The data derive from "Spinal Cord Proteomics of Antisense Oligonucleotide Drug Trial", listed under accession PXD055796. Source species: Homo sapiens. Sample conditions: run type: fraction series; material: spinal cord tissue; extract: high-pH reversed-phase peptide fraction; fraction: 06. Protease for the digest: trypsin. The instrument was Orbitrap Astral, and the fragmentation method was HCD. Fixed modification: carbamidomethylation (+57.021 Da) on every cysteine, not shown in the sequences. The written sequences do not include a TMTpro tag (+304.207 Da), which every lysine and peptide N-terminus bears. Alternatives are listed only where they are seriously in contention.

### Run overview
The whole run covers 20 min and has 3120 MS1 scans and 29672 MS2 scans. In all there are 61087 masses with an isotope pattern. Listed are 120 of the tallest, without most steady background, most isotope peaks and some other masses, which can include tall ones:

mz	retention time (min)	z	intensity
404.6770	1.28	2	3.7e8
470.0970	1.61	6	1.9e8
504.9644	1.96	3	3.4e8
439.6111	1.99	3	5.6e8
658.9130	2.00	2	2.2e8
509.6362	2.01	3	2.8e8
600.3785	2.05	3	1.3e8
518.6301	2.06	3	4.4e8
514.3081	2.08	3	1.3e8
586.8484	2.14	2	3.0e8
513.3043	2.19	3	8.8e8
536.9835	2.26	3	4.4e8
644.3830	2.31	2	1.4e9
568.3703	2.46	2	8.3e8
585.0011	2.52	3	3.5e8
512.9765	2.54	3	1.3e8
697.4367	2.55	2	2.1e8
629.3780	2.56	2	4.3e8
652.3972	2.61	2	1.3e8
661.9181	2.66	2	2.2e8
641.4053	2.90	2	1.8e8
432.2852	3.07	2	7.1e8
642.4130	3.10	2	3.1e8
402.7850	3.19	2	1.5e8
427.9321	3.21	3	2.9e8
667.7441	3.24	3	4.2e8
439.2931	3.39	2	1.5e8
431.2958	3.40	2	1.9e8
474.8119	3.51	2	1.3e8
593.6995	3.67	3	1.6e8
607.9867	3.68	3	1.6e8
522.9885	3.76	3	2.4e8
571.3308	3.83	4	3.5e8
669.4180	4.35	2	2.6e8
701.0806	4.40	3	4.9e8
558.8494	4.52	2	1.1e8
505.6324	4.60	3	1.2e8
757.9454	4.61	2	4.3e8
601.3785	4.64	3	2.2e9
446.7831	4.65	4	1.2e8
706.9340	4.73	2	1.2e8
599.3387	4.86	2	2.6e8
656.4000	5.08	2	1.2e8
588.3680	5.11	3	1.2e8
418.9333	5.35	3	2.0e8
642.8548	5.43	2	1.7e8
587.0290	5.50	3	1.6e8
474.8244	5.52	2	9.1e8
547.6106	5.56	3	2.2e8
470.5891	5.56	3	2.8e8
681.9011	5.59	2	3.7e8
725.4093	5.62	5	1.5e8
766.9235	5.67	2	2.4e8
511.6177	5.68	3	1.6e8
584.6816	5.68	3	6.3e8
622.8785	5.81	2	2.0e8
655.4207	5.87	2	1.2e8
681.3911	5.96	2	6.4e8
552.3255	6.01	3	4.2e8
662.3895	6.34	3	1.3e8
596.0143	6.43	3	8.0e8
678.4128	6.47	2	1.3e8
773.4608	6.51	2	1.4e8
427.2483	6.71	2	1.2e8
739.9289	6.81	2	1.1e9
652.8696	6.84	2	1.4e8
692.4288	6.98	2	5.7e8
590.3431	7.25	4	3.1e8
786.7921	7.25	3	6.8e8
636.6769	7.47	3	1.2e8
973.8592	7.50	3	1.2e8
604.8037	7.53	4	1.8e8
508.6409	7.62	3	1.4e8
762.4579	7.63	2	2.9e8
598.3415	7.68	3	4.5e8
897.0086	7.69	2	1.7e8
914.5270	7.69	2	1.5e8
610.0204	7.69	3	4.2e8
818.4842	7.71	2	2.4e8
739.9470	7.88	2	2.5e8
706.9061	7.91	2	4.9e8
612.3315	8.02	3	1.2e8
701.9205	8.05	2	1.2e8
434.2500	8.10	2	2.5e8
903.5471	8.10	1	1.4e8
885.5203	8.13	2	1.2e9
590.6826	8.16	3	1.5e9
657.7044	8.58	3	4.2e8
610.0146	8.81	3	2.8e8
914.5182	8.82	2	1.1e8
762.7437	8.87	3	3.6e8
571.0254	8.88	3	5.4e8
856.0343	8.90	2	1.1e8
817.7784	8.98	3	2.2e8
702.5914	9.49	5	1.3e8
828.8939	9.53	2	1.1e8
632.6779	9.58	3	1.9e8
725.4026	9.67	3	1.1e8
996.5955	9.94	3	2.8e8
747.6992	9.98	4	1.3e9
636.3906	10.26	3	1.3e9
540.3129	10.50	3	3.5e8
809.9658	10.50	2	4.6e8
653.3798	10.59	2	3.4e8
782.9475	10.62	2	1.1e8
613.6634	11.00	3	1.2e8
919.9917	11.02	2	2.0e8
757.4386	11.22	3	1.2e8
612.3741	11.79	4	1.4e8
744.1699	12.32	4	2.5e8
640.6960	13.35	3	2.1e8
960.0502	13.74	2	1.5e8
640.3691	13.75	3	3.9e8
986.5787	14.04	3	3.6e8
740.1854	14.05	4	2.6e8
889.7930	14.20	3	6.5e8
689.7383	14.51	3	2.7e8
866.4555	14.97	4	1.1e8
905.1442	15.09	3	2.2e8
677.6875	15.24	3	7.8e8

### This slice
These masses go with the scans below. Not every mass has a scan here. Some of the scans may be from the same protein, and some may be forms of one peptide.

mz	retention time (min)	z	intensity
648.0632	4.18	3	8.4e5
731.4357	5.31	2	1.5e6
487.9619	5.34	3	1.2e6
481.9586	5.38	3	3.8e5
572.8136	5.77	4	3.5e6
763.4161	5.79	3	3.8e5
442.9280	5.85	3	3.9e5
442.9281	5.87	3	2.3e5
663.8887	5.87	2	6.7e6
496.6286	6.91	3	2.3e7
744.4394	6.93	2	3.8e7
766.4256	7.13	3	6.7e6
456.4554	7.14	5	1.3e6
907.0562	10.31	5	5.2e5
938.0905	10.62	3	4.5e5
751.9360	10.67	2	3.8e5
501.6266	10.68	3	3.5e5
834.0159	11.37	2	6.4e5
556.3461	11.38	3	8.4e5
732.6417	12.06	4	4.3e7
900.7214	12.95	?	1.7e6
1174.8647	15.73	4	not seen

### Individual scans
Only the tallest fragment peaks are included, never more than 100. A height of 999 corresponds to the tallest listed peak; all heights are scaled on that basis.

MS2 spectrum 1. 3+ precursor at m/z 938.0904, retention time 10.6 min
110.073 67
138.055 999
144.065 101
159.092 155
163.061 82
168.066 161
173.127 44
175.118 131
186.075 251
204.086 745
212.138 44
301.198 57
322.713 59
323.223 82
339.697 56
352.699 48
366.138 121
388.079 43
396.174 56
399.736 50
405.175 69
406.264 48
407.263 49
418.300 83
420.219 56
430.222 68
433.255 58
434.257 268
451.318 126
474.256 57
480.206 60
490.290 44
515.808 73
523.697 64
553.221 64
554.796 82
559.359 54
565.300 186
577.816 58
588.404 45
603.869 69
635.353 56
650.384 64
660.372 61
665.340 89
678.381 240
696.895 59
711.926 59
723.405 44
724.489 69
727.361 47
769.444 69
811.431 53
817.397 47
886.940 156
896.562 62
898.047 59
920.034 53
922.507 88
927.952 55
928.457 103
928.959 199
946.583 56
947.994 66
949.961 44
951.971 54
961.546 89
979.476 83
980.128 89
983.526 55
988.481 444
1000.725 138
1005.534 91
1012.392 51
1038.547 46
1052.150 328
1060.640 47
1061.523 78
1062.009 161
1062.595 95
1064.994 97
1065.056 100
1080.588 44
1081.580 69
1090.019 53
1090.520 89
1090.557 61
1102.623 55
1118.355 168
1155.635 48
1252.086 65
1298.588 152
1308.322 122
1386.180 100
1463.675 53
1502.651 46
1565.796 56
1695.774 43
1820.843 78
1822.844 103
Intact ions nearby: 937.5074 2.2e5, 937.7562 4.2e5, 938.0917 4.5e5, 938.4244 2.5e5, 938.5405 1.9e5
Annotated peaks:
oxonium HexNAc fragment: 138.055
oxonium HexNAc: 204.086
Y1²⁺: 988.481
b1: 434.257
oxonium HexNAc-H2O: 186.075
b3: 678.381
b2: 565.300
oxonium HexNAc-2H2O: 168.066
Y0²⁺: 886.940
imm W: 159.092
y1: 175.118
oxonium HexHexNAc: 366.138
oxonium HexNAc fragment: 144.065
Y2²⁺ iso1: 1090.520
b5: 922.507
Y1+Fuc²⁺: 1061.523
Y4²⁺: 1252.086
a3: 650.384
b3-H2O: 660.372
b6-H2O: 1090.557
y4: 420.219
Y2²⁺: 1090.019
a1: 406.264
Candidate: EMLPFWMN(HexNAc2Hex3Fuc1)STGR isolated at M+1
Confidence: 90%
Protein: Glycerophosphocholine cholinephosphodiesterase ENPP6 (ENPP6, Q6UWR7)

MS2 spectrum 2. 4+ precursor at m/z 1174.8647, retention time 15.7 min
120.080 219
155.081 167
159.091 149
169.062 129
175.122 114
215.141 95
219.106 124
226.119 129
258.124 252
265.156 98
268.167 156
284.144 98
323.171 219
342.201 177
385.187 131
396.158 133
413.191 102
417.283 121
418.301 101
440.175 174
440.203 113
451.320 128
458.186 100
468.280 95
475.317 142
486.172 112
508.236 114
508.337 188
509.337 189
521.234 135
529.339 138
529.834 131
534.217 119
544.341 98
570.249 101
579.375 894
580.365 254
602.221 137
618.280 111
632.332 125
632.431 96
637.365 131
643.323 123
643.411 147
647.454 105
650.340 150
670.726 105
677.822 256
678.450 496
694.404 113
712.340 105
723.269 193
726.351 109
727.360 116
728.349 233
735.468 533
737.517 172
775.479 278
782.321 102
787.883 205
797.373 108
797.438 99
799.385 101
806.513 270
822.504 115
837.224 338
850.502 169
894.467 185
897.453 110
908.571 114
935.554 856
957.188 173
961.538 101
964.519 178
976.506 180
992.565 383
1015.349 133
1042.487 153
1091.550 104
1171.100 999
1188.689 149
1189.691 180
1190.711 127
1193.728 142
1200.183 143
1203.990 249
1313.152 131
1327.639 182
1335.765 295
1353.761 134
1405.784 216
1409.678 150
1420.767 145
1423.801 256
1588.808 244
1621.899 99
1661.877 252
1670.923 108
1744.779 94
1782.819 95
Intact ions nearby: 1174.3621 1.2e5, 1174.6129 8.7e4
Annotated peaks:
y3: 579.375
b5: 935.554
y5: 735.468
b3: 678.450
y8: 992.565
b9: 1335.765
b4: 806.513
y13-H2O: 1661.877
imm F: 120.080
PPQ internal: 323.171
b10-NH3: 1405.784
y2 iso1: 509.337
y2: 508.337
b8 iso1: 1189.691
VLE internal: 342.201
b8: 1188.689
imm W: 159.091
y11: 1420.767
PAG internal: 226.119
y1: 451.320
PAGTDQ internal: 570.249
b1: 418.301
y7²⁺: 468.280
Candidate: LFLQEPGVFSPTPPQQFQPAGTDQVCVLEWGAEGVAGK isolated at M+3
Confidence: 90%
Protein: F-BAR and double SH3 domains protein 1 (FCHSD1, Q86WN1)

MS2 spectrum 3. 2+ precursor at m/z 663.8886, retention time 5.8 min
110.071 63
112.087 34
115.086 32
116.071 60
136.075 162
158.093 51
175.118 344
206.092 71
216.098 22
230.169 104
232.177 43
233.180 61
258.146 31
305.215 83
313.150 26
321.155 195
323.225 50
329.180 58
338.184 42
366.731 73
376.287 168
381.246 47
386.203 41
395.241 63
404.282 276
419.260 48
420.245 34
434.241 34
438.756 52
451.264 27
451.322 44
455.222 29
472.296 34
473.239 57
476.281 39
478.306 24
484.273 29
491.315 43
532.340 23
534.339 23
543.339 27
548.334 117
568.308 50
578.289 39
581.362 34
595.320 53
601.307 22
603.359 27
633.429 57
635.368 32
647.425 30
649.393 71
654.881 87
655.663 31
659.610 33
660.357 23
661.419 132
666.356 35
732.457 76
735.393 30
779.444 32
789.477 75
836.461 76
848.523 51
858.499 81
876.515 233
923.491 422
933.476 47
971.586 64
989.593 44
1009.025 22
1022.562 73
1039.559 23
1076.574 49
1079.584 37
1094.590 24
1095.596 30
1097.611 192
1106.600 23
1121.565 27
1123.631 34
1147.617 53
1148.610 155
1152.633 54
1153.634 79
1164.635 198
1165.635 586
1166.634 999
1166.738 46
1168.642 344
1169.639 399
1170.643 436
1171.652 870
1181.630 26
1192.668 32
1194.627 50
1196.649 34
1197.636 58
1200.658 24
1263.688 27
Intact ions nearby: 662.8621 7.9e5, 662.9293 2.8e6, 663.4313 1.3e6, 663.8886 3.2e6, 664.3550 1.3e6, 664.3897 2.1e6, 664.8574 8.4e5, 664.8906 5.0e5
Annotated peaks:
y9: 923.491
y1: 175.118
b1: 404.282
b7: 876.515
y2-NH3: 321.155
a1: 376.287
imm Y: 136.075
b4: 661.419
b3: 548.334
parent-H2O²⁺: 654.881
whole tag: 305.215
b7-H2O: 858.499
b5: 732.457
y8: 836.461
b6: 789.477
b8-H2O: 971.586
SGLA internal: 329.180
y5: 595.320
y1-NH3: 158.093
b8: 989.593
b2: 491.315
y2: 338.184
y5-NH3: 578.289
y6: 666.356
imm R-NH3: 112.087
y3-NH3: 434.241
y7: 779.444
SGL internal: 258.146
y3: 451.264
AGS internal: 216.098
Candidate: VSGLAGSIYR
Confidence: 99%
Protein: C-Jun-amino-terminal kinase-interacting protein 3 (MAPK8IP3, Q9UPT6) (or a close relative)

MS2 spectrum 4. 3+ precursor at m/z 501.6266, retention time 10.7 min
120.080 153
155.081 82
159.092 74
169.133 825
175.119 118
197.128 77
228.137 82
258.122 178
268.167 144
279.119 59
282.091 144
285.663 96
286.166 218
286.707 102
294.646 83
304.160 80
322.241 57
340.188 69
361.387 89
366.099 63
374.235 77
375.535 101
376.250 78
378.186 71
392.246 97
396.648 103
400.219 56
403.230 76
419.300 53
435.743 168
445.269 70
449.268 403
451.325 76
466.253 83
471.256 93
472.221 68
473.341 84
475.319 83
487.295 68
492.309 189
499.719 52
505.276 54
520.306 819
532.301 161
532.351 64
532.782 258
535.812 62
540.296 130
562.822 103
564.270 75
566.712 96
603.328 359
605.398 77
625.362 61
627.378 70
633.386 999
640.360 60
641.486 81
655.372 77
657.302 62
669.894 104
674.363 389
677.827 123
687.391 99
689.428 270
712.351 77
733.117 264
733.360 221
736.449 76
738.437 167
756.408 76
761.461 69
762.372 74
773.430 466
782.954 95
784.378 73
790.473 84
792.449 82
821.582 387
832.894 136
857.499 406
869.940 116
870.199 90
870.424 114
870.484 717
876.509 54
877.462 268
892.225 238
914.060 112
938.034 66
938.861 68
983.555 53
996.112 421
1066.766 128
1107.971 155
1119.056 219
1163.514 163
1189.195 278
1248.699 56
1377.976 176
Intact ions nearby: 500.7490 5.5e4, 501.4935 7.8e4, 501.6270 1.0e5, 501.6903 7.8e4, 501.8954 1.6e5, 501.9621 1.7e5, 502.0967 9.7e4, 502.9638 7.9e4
Annotated peaks:
b4: 633.386
b3: 520.306
y7: 870.484
y6: 773.430
b2: 449.268
y5: 674.363
y4: 603.328
a3: 492.309
y7²⁺: 435.743
PVA internal: 268.167
y1: 175.119
b1: 392.246
y2: 304.160
a4: 605.398
y6-NH3: 756.408
imm W: 159.092
y3-NH3: 400.219
Candidate: SGALPVAWLER
Confidence: 99%
Protein: GPI-anchor transamidase component GPAA1 (GPAA1, O43292)

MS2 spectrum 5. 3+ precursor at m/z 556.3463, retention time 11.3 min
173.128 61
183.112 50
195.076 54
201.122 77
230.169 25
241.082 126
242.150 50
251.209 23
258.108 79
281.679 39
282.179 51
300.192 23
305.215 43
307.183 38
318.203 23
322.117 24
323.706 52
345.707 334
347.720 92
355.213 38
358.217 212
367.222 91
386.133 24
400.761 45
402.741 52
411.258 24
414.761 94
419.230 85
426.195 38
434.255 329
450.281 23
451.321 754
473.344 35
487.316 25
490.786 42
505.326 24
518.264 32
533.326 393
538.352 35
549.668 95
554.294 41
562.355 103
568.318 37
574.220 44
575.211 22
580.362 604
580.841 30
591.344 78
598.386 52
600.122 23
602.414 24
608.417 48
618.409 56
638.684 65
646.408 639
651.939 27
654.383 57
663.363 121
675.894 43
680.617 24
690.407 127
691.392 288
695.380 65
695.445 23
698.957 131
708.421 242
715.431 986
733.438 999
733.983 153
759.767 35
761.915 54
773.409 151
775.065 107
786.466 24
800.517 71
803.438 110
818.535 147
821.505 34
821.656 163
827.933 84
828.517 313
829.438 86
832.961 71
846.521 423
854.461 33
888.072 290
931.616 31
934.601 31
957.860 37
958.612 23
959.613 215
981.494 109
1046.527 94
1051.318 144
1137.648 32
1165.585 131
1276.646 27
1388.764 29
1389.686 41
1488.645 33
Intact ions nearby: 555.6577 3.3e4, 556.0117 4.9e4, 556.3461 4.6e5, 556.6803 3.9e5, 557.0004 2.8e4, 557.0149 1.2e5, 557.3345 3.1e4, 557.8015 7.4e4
Annotated peaks:
b4: 733.438
b4-H2O: 715.431
y1: 451.321
b3: 646.408
y2: 580.362
b5: 846.521
b2: 533.326
y3-H2O²⁺: 345.707
b1: 434.255
b5-H2O: 828.517
y3-NH3: 691.392
y3: 708.421
b6: 959.613
a5: 818.535
y3-H2O: 690.407
y2-H2O: 562.355
QE internal: 258.108
LS internal: 201.122
LS-CO internal: 173.128
a3: 618.409
y4-NH3²⁺: 402.741
VLS-H2O internal: 282.179
LS-H2O internal: 183.112
LQ internal: 242.150
whole tag: 305.215
y2-H2O²⁺: 281.679
y4: 821.505
a6: 931.616
y5: 934.601
a2: 505.326
y4²⁺: 411.258
VLS internal: 300.192
Candidate: EVLSLLQEK
Confidence: 99%
Protein: Monofunctional C1-tetrahydrofolate synthase, mitochondrial (MTHFD1L, Q6UB35)

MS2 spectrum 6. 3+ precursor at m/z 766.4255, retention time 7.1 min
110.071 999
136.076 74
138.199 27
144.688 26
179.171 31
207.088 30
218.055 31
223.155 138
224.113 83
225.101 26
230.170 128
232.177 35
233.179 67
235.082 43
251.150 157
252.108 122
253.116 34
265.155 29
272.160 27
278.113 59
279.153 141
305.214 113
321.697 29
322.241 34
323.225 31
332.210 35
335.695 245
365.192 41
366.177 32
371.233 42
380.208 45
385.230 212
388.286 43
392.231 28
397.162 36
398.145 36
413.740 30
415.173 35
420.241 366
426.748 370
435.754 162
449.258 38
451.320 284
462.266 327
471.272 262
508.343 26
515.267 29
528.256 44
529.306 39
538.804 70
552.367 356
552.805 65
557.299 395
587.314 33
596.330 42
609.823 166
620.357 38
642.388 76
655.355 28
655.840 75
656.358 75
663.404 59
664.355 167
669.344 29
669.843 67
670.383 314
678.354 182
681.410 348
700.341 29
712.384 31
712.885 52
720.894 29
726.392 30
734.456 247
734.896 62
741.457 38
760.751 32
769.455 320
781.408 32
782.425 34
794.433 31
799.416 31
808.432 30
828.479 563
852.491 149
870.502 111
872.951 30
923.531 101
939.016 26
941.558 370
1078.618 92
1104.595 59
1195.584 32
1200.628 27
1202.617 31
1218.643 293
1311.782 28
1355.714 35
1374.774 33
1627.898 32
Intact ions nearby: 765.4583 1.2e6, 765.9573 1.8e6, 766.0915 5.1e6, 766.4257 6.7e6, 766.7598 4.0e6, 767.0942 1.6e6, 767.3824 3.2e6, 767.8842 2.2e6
Annotated peaks:
imm H: 110.071
y4: 828.479
b2: 557.299
b5-H2O²⁺: 426.748
y5: 941.558
b1: 420.241
y2: 552.367
y3: 681.410
b6-H2O²⁺: 462.266
b4: 769.455
b3: 670.383
b8: 1218.643
y1: 451.320
b6²⁺: 471.272
b3²⁺: 335.695
b4²⁺: 385.230
b9²⁺: 678.354
b8²⁺: 609.823
b5²⁺: 435.754
HL internal: 251.150
b5-H2O: 852.491
b2²⁺: 279.153
HL-CO internal: 223.155
NH internal: 252.108
whole tag: 305.214
b5: 870.502
b6-H2O: 923.531
y6: 1078.618
NH-CO internal: 224.113
a3: 642.388
imm Y: 136.076
b9-NH3²⁺: 669.843
b7²⁺: 552.805
b10²⁺: 734.896
y3-H2O: 663.404
b7: 1104.595
YN internal: 278.113
YNHL internal: 528.256
NHL internal: 365.192
a2: 529.306
a4: 741.457
YNH internal: 415.173
b11²⁺: 808.432
b12²⁺: 872.951
b9-H2O²⁺: 669.344
VTA internal: 272.160
b8-H2O: 1200.628
y13²⁺: 939.016
Candidate: DHLVTAYNHLFETK isolated at M+1
Confidence: 99%
Protein: Peptidyl-prolyl cis-trans isomerase FKBP3 (FKBP3, Q00688)

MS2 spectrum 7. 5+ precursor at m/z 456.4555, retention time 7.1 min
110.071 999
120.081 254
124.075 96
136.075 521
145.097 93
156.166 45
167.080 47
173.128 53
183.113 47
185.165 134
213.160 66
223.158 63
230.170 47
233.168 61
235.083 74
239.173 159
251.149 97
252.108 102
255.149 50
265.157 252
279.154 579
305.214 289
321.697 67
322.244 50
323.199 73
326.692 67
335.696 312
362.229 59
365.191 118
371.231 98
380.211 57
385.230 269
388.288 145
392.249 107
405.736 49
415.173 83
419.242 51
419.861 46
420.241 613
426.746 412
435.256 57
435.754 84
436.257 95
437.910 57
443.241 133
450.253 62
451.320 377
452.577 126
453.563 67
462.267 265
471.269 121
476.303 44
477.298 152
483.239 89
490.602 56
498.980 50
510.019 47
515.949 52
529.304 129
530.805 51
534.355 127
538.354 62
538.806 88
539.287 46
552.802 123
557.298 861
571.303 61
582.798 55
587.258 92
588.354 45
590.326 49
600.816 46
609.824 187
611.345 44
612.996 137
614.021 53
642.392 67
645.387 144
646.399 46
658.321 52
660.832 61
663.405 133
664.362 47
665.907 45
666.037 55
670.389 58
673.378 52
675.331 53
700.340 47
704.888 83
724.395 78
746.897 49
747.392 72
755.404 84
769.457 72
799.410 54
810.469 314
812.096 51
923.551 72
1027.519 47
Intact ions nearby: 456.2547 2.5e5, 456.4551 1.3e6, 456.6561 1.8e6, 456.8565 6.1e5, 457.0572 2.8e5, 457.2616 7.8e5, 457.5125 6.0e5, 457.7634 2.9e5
Annotated peaks:
imm H: 110.071
b2: 557.298
b1: 420.241
b2²⁺: 279.154
imm Y: 136.075
b5-H2O²⁺: 426.746
y1: 451.320
y4: 810.469
b3²⁺: 335.696
whole tag: 305.214
b4²⁺: 385.230
b6-H2O²⁺: 462.267
imm F: 120.081
b8²⁺: 609.824
y3-H2O: 645.387
LV-CO internal: 185.165
y3: 663.405
a2: 529.304
y2: 534.355
b9³⁺: 452.577
b7²⁺: 552.802
b6²⁺: 471.269
NHL internal: 365.191
a1: 392.249
NH internal: 252.108
HL internal: 251.149
b5²⁺: 435.754
y10²⁺: 755.404
y9²⁺: 704.888
YNH internal: 415.173
y3-H2O²⁺: 323.199
b4: 769.457
y5: 923.551
a3: 642.392
b3-H2O²⁺: 326.692
LV internal: 213.160
b3: 670.389
b11-H2O²⁺: 799.410
y6²⁺: 530.805
y4²⁺: 405.736
y10-NH3²⁺: 746.897
b11³⁺: 539.287
b8-H2O²⁺: 600.816
Candidate: DHLVTAYNHLFET(-h2o)K
Confidence: 90%
Protein: Peptidyl-prolyl cis-trans isomerase FKBP3 (FKBP3, Q00688)

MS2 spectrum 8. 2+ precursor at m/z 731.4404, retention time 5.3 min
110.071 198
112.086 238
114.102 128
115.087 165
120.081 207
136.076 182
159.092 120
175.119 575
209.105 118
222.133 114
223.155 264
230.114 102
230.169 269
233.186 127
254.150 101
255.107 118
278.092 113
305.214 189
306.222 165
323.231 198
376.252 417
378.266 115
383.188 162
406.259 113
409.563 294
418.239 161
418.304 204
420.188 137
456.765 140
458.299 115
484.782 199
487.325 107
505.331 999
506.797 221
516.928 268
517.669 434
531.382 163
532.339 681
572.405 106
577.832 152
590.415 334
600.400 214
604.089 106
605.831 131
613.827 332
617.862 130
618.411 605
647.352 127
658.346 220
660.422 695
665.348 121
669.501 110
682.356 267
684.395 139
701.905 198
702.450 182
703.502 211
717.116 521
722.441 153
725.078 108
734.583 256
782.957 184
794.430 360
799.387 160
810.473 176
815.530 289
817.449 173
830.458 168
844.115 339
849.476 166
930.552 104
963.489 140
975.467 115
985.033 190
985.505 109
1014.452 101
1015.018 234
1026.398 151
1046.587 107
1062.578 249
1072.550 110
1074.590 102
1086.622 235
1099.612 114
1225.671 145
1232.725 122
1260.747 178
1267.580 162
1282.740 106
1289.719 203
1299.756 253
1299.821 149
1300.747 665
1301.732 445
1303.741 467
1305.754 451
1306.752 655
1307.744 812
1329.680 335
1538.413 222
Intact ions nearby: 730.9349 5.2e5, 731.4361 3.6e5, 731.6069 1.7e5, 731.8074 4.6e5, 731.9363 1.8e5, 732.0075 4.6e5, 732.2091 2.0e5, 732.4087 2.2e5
Annotated peaks:
b3: 532.339
y1: 175.119
b1: 376.252
b6: 815.530
imm R-NH3: 112.086
y11: 1086.622
y10-NH3²⁺: 506.797
whole tag: 305.214
b5: 702.450
y8: 817.449
y4: 418.239
parent-H2O²⁺: 722.441
y9-H2O²⁺: 456.765
y6: 647.352
y9: 930.552
Candidate: AGVIGLTQTAAR
Confidence: 90%
Protein: (3R)-3-hydroxyacyl-CoA dehydrogenase (HSD17B8, Q92506)

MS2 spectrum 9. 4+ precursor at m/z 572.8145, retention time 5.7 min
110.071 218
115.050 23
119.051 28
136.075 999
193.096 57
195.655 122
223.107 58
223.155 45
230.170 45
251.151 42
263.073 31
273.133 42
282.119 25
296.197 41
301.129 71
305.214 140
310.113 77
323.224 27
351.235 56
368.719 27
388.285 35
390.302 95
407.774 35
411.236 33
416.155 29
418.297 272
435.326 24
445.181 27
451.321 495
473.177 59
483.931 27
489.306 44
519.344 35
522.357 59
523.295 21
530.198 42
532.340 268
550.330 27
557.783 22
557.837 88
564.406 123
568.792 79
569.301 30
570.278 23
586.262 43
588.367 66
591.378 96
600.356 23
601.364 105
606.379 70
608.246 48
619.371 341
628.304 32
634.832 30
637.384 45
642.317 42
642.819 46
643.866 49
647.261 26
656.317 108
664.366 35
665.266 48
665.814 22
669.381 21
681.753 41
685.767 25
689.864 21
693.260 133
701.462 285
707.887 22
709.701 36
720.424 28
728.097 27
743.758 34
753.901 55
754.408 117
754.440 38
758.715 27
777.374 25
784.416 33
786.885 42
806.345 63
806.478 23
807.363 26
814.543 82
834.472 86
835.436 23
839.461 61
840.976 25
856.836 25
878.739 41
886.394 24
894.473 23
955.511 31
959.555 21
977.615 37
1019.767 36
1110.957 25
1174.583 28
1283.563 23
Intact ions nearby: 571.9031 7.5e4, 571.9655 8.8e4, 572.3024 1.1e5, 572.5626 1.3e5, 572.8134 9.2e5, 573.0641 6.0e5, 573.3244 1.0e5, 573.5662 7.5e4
Annotated peaks:
imm Y: 136.075
y1: 451.321
b3: 619.371
y3: 701.462
b1: 418.297
b2: 532.340
imm H: 110.071
whole tag: 305.214
y2: 564.406
b9²⁺: 656.317
b3-H2O: 601.364
a3: 591.378
a1: 390.302
y6²⁺: 557.837
y4: 814.543
GDH internal: 310.113
HY internal: 301.129
b5: 839.461
YGDH internal: 473.177
y3²⁺: 351.235
y10²⁺: 753.901
y8²⁺: 643.866
IH-CO internal: 223.155
y5²⁺: 489.306
IH internal: 251.151
HY-CO internal: 273.133
y5: 977.615
y4²⁺: 407.774
DHY internal: 416.155
b8: 1174.583
y9³⁺: 483.931
y11²⁺: 835.436
Candidate: INSYGYGDHYIHIK
Confidence: 99%
Protein: DnaJ homolog subfamily A member 3, mitochondrial (DNAJA3, Q96EY1)
Likely co-fragmented peptide: TISPMVM(ox)DAK, 3+, precursor 572.99. Ions: b2 519.344, y2 522.357, b3 606.379, y3 637.384, y4 784.416, b5 834.472

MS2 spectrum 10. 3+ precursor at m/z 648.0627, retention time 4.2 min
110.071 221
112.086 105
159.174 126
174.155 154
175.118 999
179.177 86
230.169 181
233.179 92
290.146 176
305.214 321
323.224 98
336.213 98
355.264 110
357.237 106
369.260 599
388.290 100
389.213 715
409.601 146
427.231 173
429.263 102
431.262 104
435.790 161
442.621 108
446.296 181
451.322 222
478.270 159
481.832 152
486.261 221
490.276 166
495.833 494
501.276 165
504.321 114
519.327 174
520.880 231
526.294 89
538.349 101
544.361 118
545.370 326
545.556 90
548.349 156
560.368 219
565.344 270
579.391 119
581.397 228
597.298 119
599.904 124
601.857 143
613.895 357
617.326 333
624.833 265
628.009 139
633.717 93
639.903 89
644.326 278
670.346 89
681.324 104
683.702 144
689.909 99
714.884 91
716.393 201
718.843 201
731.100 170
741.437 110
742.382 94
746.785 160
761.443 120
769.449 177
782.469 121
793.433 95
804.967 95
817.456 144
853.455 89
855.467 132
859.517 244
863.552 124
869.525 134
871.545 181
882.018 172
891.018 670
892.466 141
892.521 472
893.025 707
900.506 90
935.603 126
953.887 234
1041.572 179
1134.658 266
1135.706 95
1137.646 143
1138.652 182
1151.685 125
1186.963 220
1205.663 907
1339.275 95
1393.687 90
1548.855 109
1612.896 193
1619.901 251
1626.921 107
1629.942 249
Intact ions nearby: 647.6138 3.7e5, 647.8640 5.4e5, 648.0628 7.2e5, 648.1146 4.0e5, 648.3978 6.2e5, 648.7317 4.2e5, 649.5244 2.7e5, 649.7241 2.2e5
Annotated peaks:
y1: 175.118
y11: 1205.663
y3: 389.213
b1²⁺: 369.260
b4²⁺: 495.833
b6²⁺: 613.895
y5: 617.326
b5²⁺: 545.370
whole tag: 305.214
imm H: 110.071
y6: 716.393
b3²⁺: 446.296
y2: 290.146
y7²⁺: 427.231
PGVVH internal: 490.276
imm R-NH3: 112.086
y7: 853.455
y9²⁺: 526.294
Candidate: KPGVVHVIDVDR
Confidence: 99%
Protein: Aquaporin-4 (AQP4, P55087)

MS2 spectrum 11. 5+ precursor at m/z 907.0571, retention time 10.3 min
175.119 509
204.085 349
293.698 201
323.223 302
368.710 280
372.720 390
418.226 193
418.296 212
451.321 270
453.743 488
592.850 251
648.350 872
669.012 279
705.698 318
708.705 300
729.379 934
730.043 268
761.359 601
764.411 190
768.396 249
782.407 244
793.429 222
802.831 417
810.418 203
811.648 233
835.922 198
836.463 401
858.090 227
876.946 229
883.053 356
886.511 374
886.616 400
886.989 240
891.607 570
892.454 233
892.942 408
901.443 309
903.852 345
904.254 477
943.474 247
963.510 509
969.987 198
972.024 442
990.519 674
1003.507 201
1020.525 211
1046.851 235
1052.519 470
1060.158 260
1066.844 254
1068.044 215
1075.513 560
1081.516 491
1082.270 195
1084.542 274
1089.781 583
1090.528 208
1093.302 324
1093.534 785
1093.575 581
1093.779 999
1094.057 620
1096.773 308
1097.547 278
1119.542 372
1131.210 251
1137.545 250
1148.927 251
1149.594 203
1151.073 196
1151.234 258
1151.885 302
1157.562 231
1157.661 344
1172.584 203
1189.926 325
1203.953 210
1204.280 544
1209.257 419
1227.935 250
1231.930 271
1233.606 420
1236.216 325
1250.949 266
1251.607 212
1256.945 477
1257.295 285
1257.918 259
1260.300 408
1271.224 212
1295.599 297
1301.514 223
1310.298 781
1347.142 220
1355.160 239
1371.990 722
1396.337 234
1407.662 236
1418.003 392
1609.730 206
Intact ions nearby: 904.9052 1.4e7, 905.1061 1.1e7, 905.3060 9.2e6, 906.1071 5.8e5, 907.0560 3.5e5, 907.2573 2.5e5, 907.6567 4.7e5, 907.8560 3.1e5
Annotated peaks:
y18³⁺: 729.379
y15³⁺: 648.350
y35³⁺: 1371.990
y6: 761.359
y18²⁺: 1093.575
y1: 175.119
b6: 963.510
y27³⁺: 1081.516
y26³⁺: 1052.519
y15²⁺: 972.024
y31³⁺: 1209.257
y17³⁺: 705.698
y18-H2O²⁺: 1084.542
b1: 418.296
y16-H2O²⁺: 1020.525
y19²⁺: 1151.073
b3: 764.411
Candidate: LWCAAGVNLSGWRPNEDDAGN(deam)GVKPAPGRDPLTCDR
Confidence: 85%
Protein: C-Jun-amino-terminal kinase-interacting protein 3 (MAPK8IP3, Q9UPT6)

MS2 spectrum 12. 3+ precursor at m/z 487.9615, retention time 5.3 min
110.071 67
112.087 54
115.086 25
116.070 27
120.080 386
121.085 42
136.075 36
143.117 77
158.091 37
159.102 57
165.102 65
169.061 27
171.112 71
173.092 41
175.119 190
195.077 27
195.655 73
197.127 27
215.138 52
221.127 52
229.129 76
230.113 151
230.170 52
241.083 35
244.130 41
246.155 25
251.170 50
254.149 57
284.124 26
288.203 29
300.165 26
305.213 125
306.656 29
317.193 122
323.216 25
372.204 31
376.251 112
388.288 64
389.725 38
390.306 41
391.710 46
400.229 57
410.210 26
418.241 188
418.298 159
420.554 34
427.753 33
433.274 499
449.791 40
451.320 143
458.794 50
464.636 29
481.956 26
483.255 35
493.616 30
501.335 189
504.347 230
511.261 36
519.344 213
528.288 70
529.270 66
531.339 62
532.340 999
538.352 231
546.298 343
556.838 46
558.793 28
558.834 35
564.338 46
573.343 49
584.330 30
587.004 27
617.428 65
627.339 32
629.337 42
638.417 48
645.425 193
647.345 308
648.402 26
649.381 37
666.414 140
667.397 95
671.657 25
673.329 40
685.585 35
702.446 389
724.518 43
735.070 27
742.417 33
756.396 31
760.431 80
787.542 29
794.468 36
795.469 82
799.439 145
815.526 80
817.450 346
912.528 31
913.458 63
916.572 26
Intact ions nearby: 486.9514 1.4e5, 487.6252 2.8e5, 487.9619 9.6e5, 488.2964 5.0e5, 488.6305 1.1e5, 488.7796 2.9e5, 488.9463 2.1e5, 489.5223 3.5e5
Same neutral mass as scan 8, in a different charge state and at about the same time. The peaks in common include scan 8's b1, b3, b5, b6, y1, y4, y6 and y8.
Annotated peaks:
b3: 532.340
b2: 433.274
b5: 702.446
y8: 817.450
y5: 546.298
y6: 647.345
a3: 504.347
b4: 645.425
y1: 175.119
y4: 418.241
TQ internal: 230.113
y8-H2O: 799.439
whole tag: 305.213
y3: 317.193
b1: 376.251
y7: 760.431
b6: 815.526
IG-CO internal: 143.117
y2-NH3: 229.129
IG internal: 171.112
y5-H2O: 528.288
y5-NH3: 529.270
a4: 617.428
y4-H2O: 400.229
y3²⁺: 159.102
imm R-NH3: 112.087
LT internal: 215.138
y6-H2O: 629.337
TA internal: 173.092
TAA internal: 244.130
y1-NH3: 158.091
y7-H2O: 742.417
y9-H2O: 912.528
y7-NH3²⁺: 372.204
LT-H2O internal: 197.127
parent-H2O³⁺: 481.956
b7: 916.572
y3-NH3: 300.165
y2: 246.155
Candidate: AGVIGLTQTAAR
Confidence: 99%
Protein: (3R)-3-hydroxyacyl-CoA dehydrogenase (HSD17B8, Q92506)

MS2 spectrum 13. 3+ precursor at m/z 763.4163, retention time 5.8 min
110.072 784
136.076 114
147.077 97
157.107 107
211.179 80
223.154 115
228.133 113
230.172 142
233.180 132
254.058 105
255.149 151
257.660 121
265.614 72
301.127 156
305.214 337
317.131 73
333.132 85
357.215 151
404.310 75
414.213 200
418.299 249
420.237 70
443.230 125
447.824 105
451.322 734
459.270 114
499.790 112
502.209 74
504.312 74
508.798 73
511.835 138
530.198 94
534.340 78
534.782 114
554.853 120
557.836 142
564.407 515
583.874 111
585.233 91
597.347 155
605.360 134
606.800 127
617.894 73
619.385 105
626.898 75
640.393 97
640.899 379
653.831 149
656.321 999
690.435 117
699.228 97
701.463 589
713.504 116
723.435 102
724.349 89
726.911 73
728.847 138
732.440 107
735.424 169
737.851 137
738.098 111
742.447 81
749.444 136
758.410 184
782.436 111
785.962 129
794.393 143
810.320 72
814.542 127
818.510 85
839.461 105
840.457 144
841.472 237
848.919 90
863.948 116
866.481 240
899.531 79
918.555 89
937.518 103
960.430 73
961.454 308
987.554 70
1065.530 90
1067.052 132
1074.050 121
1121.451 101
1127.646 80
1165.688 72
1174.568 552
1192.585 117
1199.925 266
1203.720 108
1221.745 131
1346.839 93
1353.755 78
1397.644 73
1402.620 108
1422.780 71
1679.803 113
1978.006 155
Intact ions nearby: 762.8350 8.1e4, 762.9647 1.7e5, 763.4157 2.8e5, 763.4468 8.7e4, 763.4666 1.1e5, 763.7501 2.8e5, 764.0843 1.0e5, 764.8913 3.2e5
The same neutral mass as scan 9, at another charge and at about the same time. The peaks in common include that scan's b5, b8, b9²⁺, y1, y2, y3, y4 and y6²⁺.
Annotated peaks:
b9²⁺: 656.321
imm H: 110.072
y1: 451.322
y3: 701.463
b8: 1174.568
y2: 564.407
whole tag: 305.214
b1: 418.299
HYI internal: 414.213
b11²⁺: 794.393
y6²⁺: 557.836
b10-H2O²⁺: 728.847
b10²⁺: 737.851
y4: 814.542
imm Y: 136.076
b4: 782.436
b3: 619.385
b5: 839.461
Candidate: INSYGYGDHYIHIK
Confidence: 99%
Protein: DnaJ homolog subfamily A member 3, mitochondrial (DNAJA3, Q96EY1)

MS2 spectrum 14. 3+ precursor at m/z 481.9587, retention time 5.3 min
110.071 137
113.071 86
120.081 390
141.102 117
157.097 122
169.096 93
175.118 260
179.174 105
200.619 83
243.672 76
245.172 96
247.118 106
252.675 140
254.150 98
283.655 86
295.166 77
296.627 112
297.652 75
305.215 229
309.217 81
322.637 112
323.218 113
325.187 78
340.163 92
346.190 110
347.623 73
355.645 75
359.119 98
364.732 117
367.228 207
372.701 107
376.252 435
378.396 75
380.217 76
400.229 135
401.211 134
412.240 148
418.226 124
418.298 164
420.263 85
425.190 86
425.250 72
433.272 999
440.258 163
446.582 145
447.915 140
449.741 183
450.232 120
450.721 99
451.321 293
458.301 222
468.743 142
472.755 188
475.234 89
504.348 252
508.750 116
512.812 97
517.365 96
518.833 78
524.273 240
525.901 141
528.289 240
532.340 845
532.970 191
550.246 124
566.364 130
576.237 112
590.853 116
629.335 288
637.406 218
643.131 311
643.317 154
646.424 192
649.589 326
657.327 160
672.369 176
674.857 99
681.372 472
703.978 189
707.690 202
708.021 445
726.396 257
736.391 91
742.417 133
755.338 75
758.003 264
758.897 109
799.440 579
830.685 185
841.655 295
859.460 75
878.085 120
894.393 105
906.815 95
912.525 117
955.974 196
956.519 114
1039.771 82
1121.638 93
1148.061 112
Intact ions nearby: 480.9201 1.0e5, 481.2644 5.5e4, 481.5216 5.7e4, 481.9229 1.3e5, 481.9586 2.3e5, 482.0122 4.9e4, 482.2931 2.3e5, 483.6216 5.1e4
Compared with scan 12, this peptide measures about 18.01 Da lighter. Recurring here: that scan's b1, b2, b3 and y1. Shifted by that mass: scan 12's y4 to 400.229, y5 to 528.289, y6 to 629.335, y7 to 742.417, y8 to 799.440.
Annotated peaks:
b2: 433.272
b3: 532.340
y8: 799.440
b1: 376.252
y6: 629.335
y1: 175.118
a3: 504.348
y5: 528.289
whole tag: 305.215
y4: 400.229
y7: 742.417
y9: 912.525
y4²⁺: 200.619
Candidate: AGVIGLTQT(-h2o)AAR
Confidence: 85%
Protein: (3R)-3-hydroxyacyl-CoA dehydrogenase (HSD17B8, Q92506)

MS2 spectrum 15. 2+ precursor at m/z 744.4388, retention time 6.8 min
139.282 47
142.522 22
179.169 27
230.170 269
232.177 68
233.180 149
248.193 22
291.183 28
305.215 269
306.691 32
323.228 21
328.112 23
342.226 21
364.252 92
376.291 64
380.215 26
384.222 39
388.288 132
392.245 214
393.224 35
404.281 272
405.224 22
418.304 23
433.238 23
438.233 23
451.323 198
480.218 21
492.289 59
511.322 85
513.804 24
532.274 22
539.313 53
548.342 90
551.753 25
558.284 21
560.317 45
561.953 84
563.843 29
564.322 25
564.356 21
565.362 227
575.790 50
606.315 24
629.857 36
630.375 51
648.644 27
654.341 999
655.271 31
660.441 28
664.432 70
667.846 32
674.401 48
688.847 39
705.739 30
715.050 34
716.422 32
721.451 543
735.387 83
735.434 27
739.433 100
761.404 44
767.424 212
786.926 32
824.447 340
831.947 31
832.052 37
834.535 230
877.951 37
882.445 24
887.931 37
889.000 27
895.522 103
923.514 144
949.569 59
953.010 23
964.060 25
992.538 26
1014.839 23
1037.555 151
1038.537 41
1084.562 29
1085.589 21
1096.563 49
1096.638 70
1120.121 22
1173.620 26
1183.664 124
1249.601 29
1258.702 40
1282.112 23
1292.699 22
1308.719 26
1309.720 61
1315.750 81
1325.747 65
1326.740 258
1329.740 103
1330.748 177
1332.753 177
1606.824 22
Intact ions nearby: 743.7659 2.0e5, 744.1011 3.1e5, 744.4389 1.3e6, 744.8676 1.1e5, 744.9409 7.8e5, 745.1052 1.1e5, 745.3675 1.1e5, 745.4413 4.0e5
Annotated peaks:
b3: 654.341
y4: 721.451
b5: 824.447
whole tag: 305.215
y5: 834.535
y2: 565.362
b1: 392.245
b4: 767.424
y1: 451.323
b7: 1037.555
b6: 923.514
a6: 895.522
a4: 739.433
a1: 364.252
a2: 511.322
y3: 664.432
y7: 1096.638
y6: 949.569
b2: 539.313
IGVN internal: 384.222
parent-H2O²⁺: 735.434
Candidate: SFDIGVNK
Confidence: 99%
Protein: Glycerophosphocholine cholinephosphodiesterase ENPP6 (ENPP6, Q6UWR7)

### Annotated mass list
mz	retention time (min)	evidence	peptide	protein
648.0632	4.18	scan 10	KPGVVHVIDVDR	AQP4
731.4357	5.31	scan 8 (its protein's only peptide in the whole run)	AGVIGLTQTAAR	HSD17B8 (rests on one peptide)
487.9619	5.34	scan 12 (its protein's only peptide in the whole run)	AGVIGLTQTAAR	HSD17B8 (rests on one peptide)
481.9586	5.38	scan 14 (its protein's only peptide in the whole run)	AGVIGLTQT(-h2o)AAR	HSD17B8 (rests on one peptide)
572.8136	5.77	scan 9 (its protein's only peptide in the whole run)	INSYGYGDHYIHIK	DNAJA3 (rests on one peptide)
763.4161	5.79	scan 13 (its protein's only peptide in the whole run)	INSYGYGDHYIHIK	DNAJA3 (rests on one peptide)
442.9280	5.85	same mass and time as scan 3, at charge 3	VSGLAGSIYR	MAPK8IP3 (or a close relative)
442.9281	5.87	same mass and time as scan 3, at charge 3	VSGLAGSIYR	MAPK8IP3 (or a close relative)
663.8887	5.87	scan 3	VSGLAGSIYR	MAPK8IP3 (or a close relative)
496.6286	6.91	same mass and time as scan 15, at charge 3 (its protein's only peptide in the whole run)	SFDIGVNK	ENPP6 (rests on one peptide)
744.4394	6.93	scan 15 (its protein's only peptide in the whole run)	SFDIGVNK	ENPP6 (rests on one peptide)
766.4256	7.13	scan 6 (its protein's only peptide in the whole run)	DHLVTAYNHLFETK isolated at M+1	FKBP3 (rests on one peptide)
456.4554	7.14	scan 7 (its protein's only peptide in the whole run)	DHLVTAYNHLFET(-h2o)K	FKBP3 (rests on one peptide)
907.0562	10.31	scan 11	LWCAAGVNLSGWRPNEDDAGN(deam)GVKPAPGRDPLTCDR	MAPK8IP3
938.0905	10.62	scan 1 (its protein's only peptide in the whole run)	EMLPFWMN(HexNAc2Hex3Fuc1)STGR isolated at M+1	ENPP6 (rests on one peptide)
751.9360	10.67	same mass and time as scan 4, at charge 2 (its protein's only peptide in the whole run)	SGALPVAWLER	GPAA1 (rests on one peptide)
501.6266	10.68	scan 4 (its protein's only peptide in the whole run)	SGALPVAWLER	GPAA1 (rests on one peptide)
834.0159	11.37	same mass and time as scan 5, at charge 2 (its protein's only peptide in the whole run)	EVLSLLQEK	MTHFD1L (rests on one peptide)
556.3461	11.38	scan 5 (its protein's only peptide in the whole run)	EVLSLLQEK	MTHFD1L (rests on one peptide)
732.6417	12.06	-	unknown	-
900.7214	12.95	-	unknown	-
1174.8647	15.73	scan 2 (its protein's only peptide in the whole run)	LFLQEPGVFSPTPPQQFQPAGTDQVCVLEWGAEGVAGK isolated at M+3	FCHSD1 (rests on one peptide)

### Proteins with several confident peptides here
- Scans 1 and 15: 2 peptides of Glycerophosphocholine cholinephosphodiesterase ENPP6 (ENPP6, Q6UWR7). These scans cover residues 102-109 and 334-345 of its 440 residues.
- Scans 3 and 11: 2 peptides of C-Jun-amino-terminal kinase-interacting protein 3 (MAPK8IP3, Q9UPT6). These scans cover residues 29-38 and 707-742 of its 1336 residues. 1 of the peptides could also come from a close relative.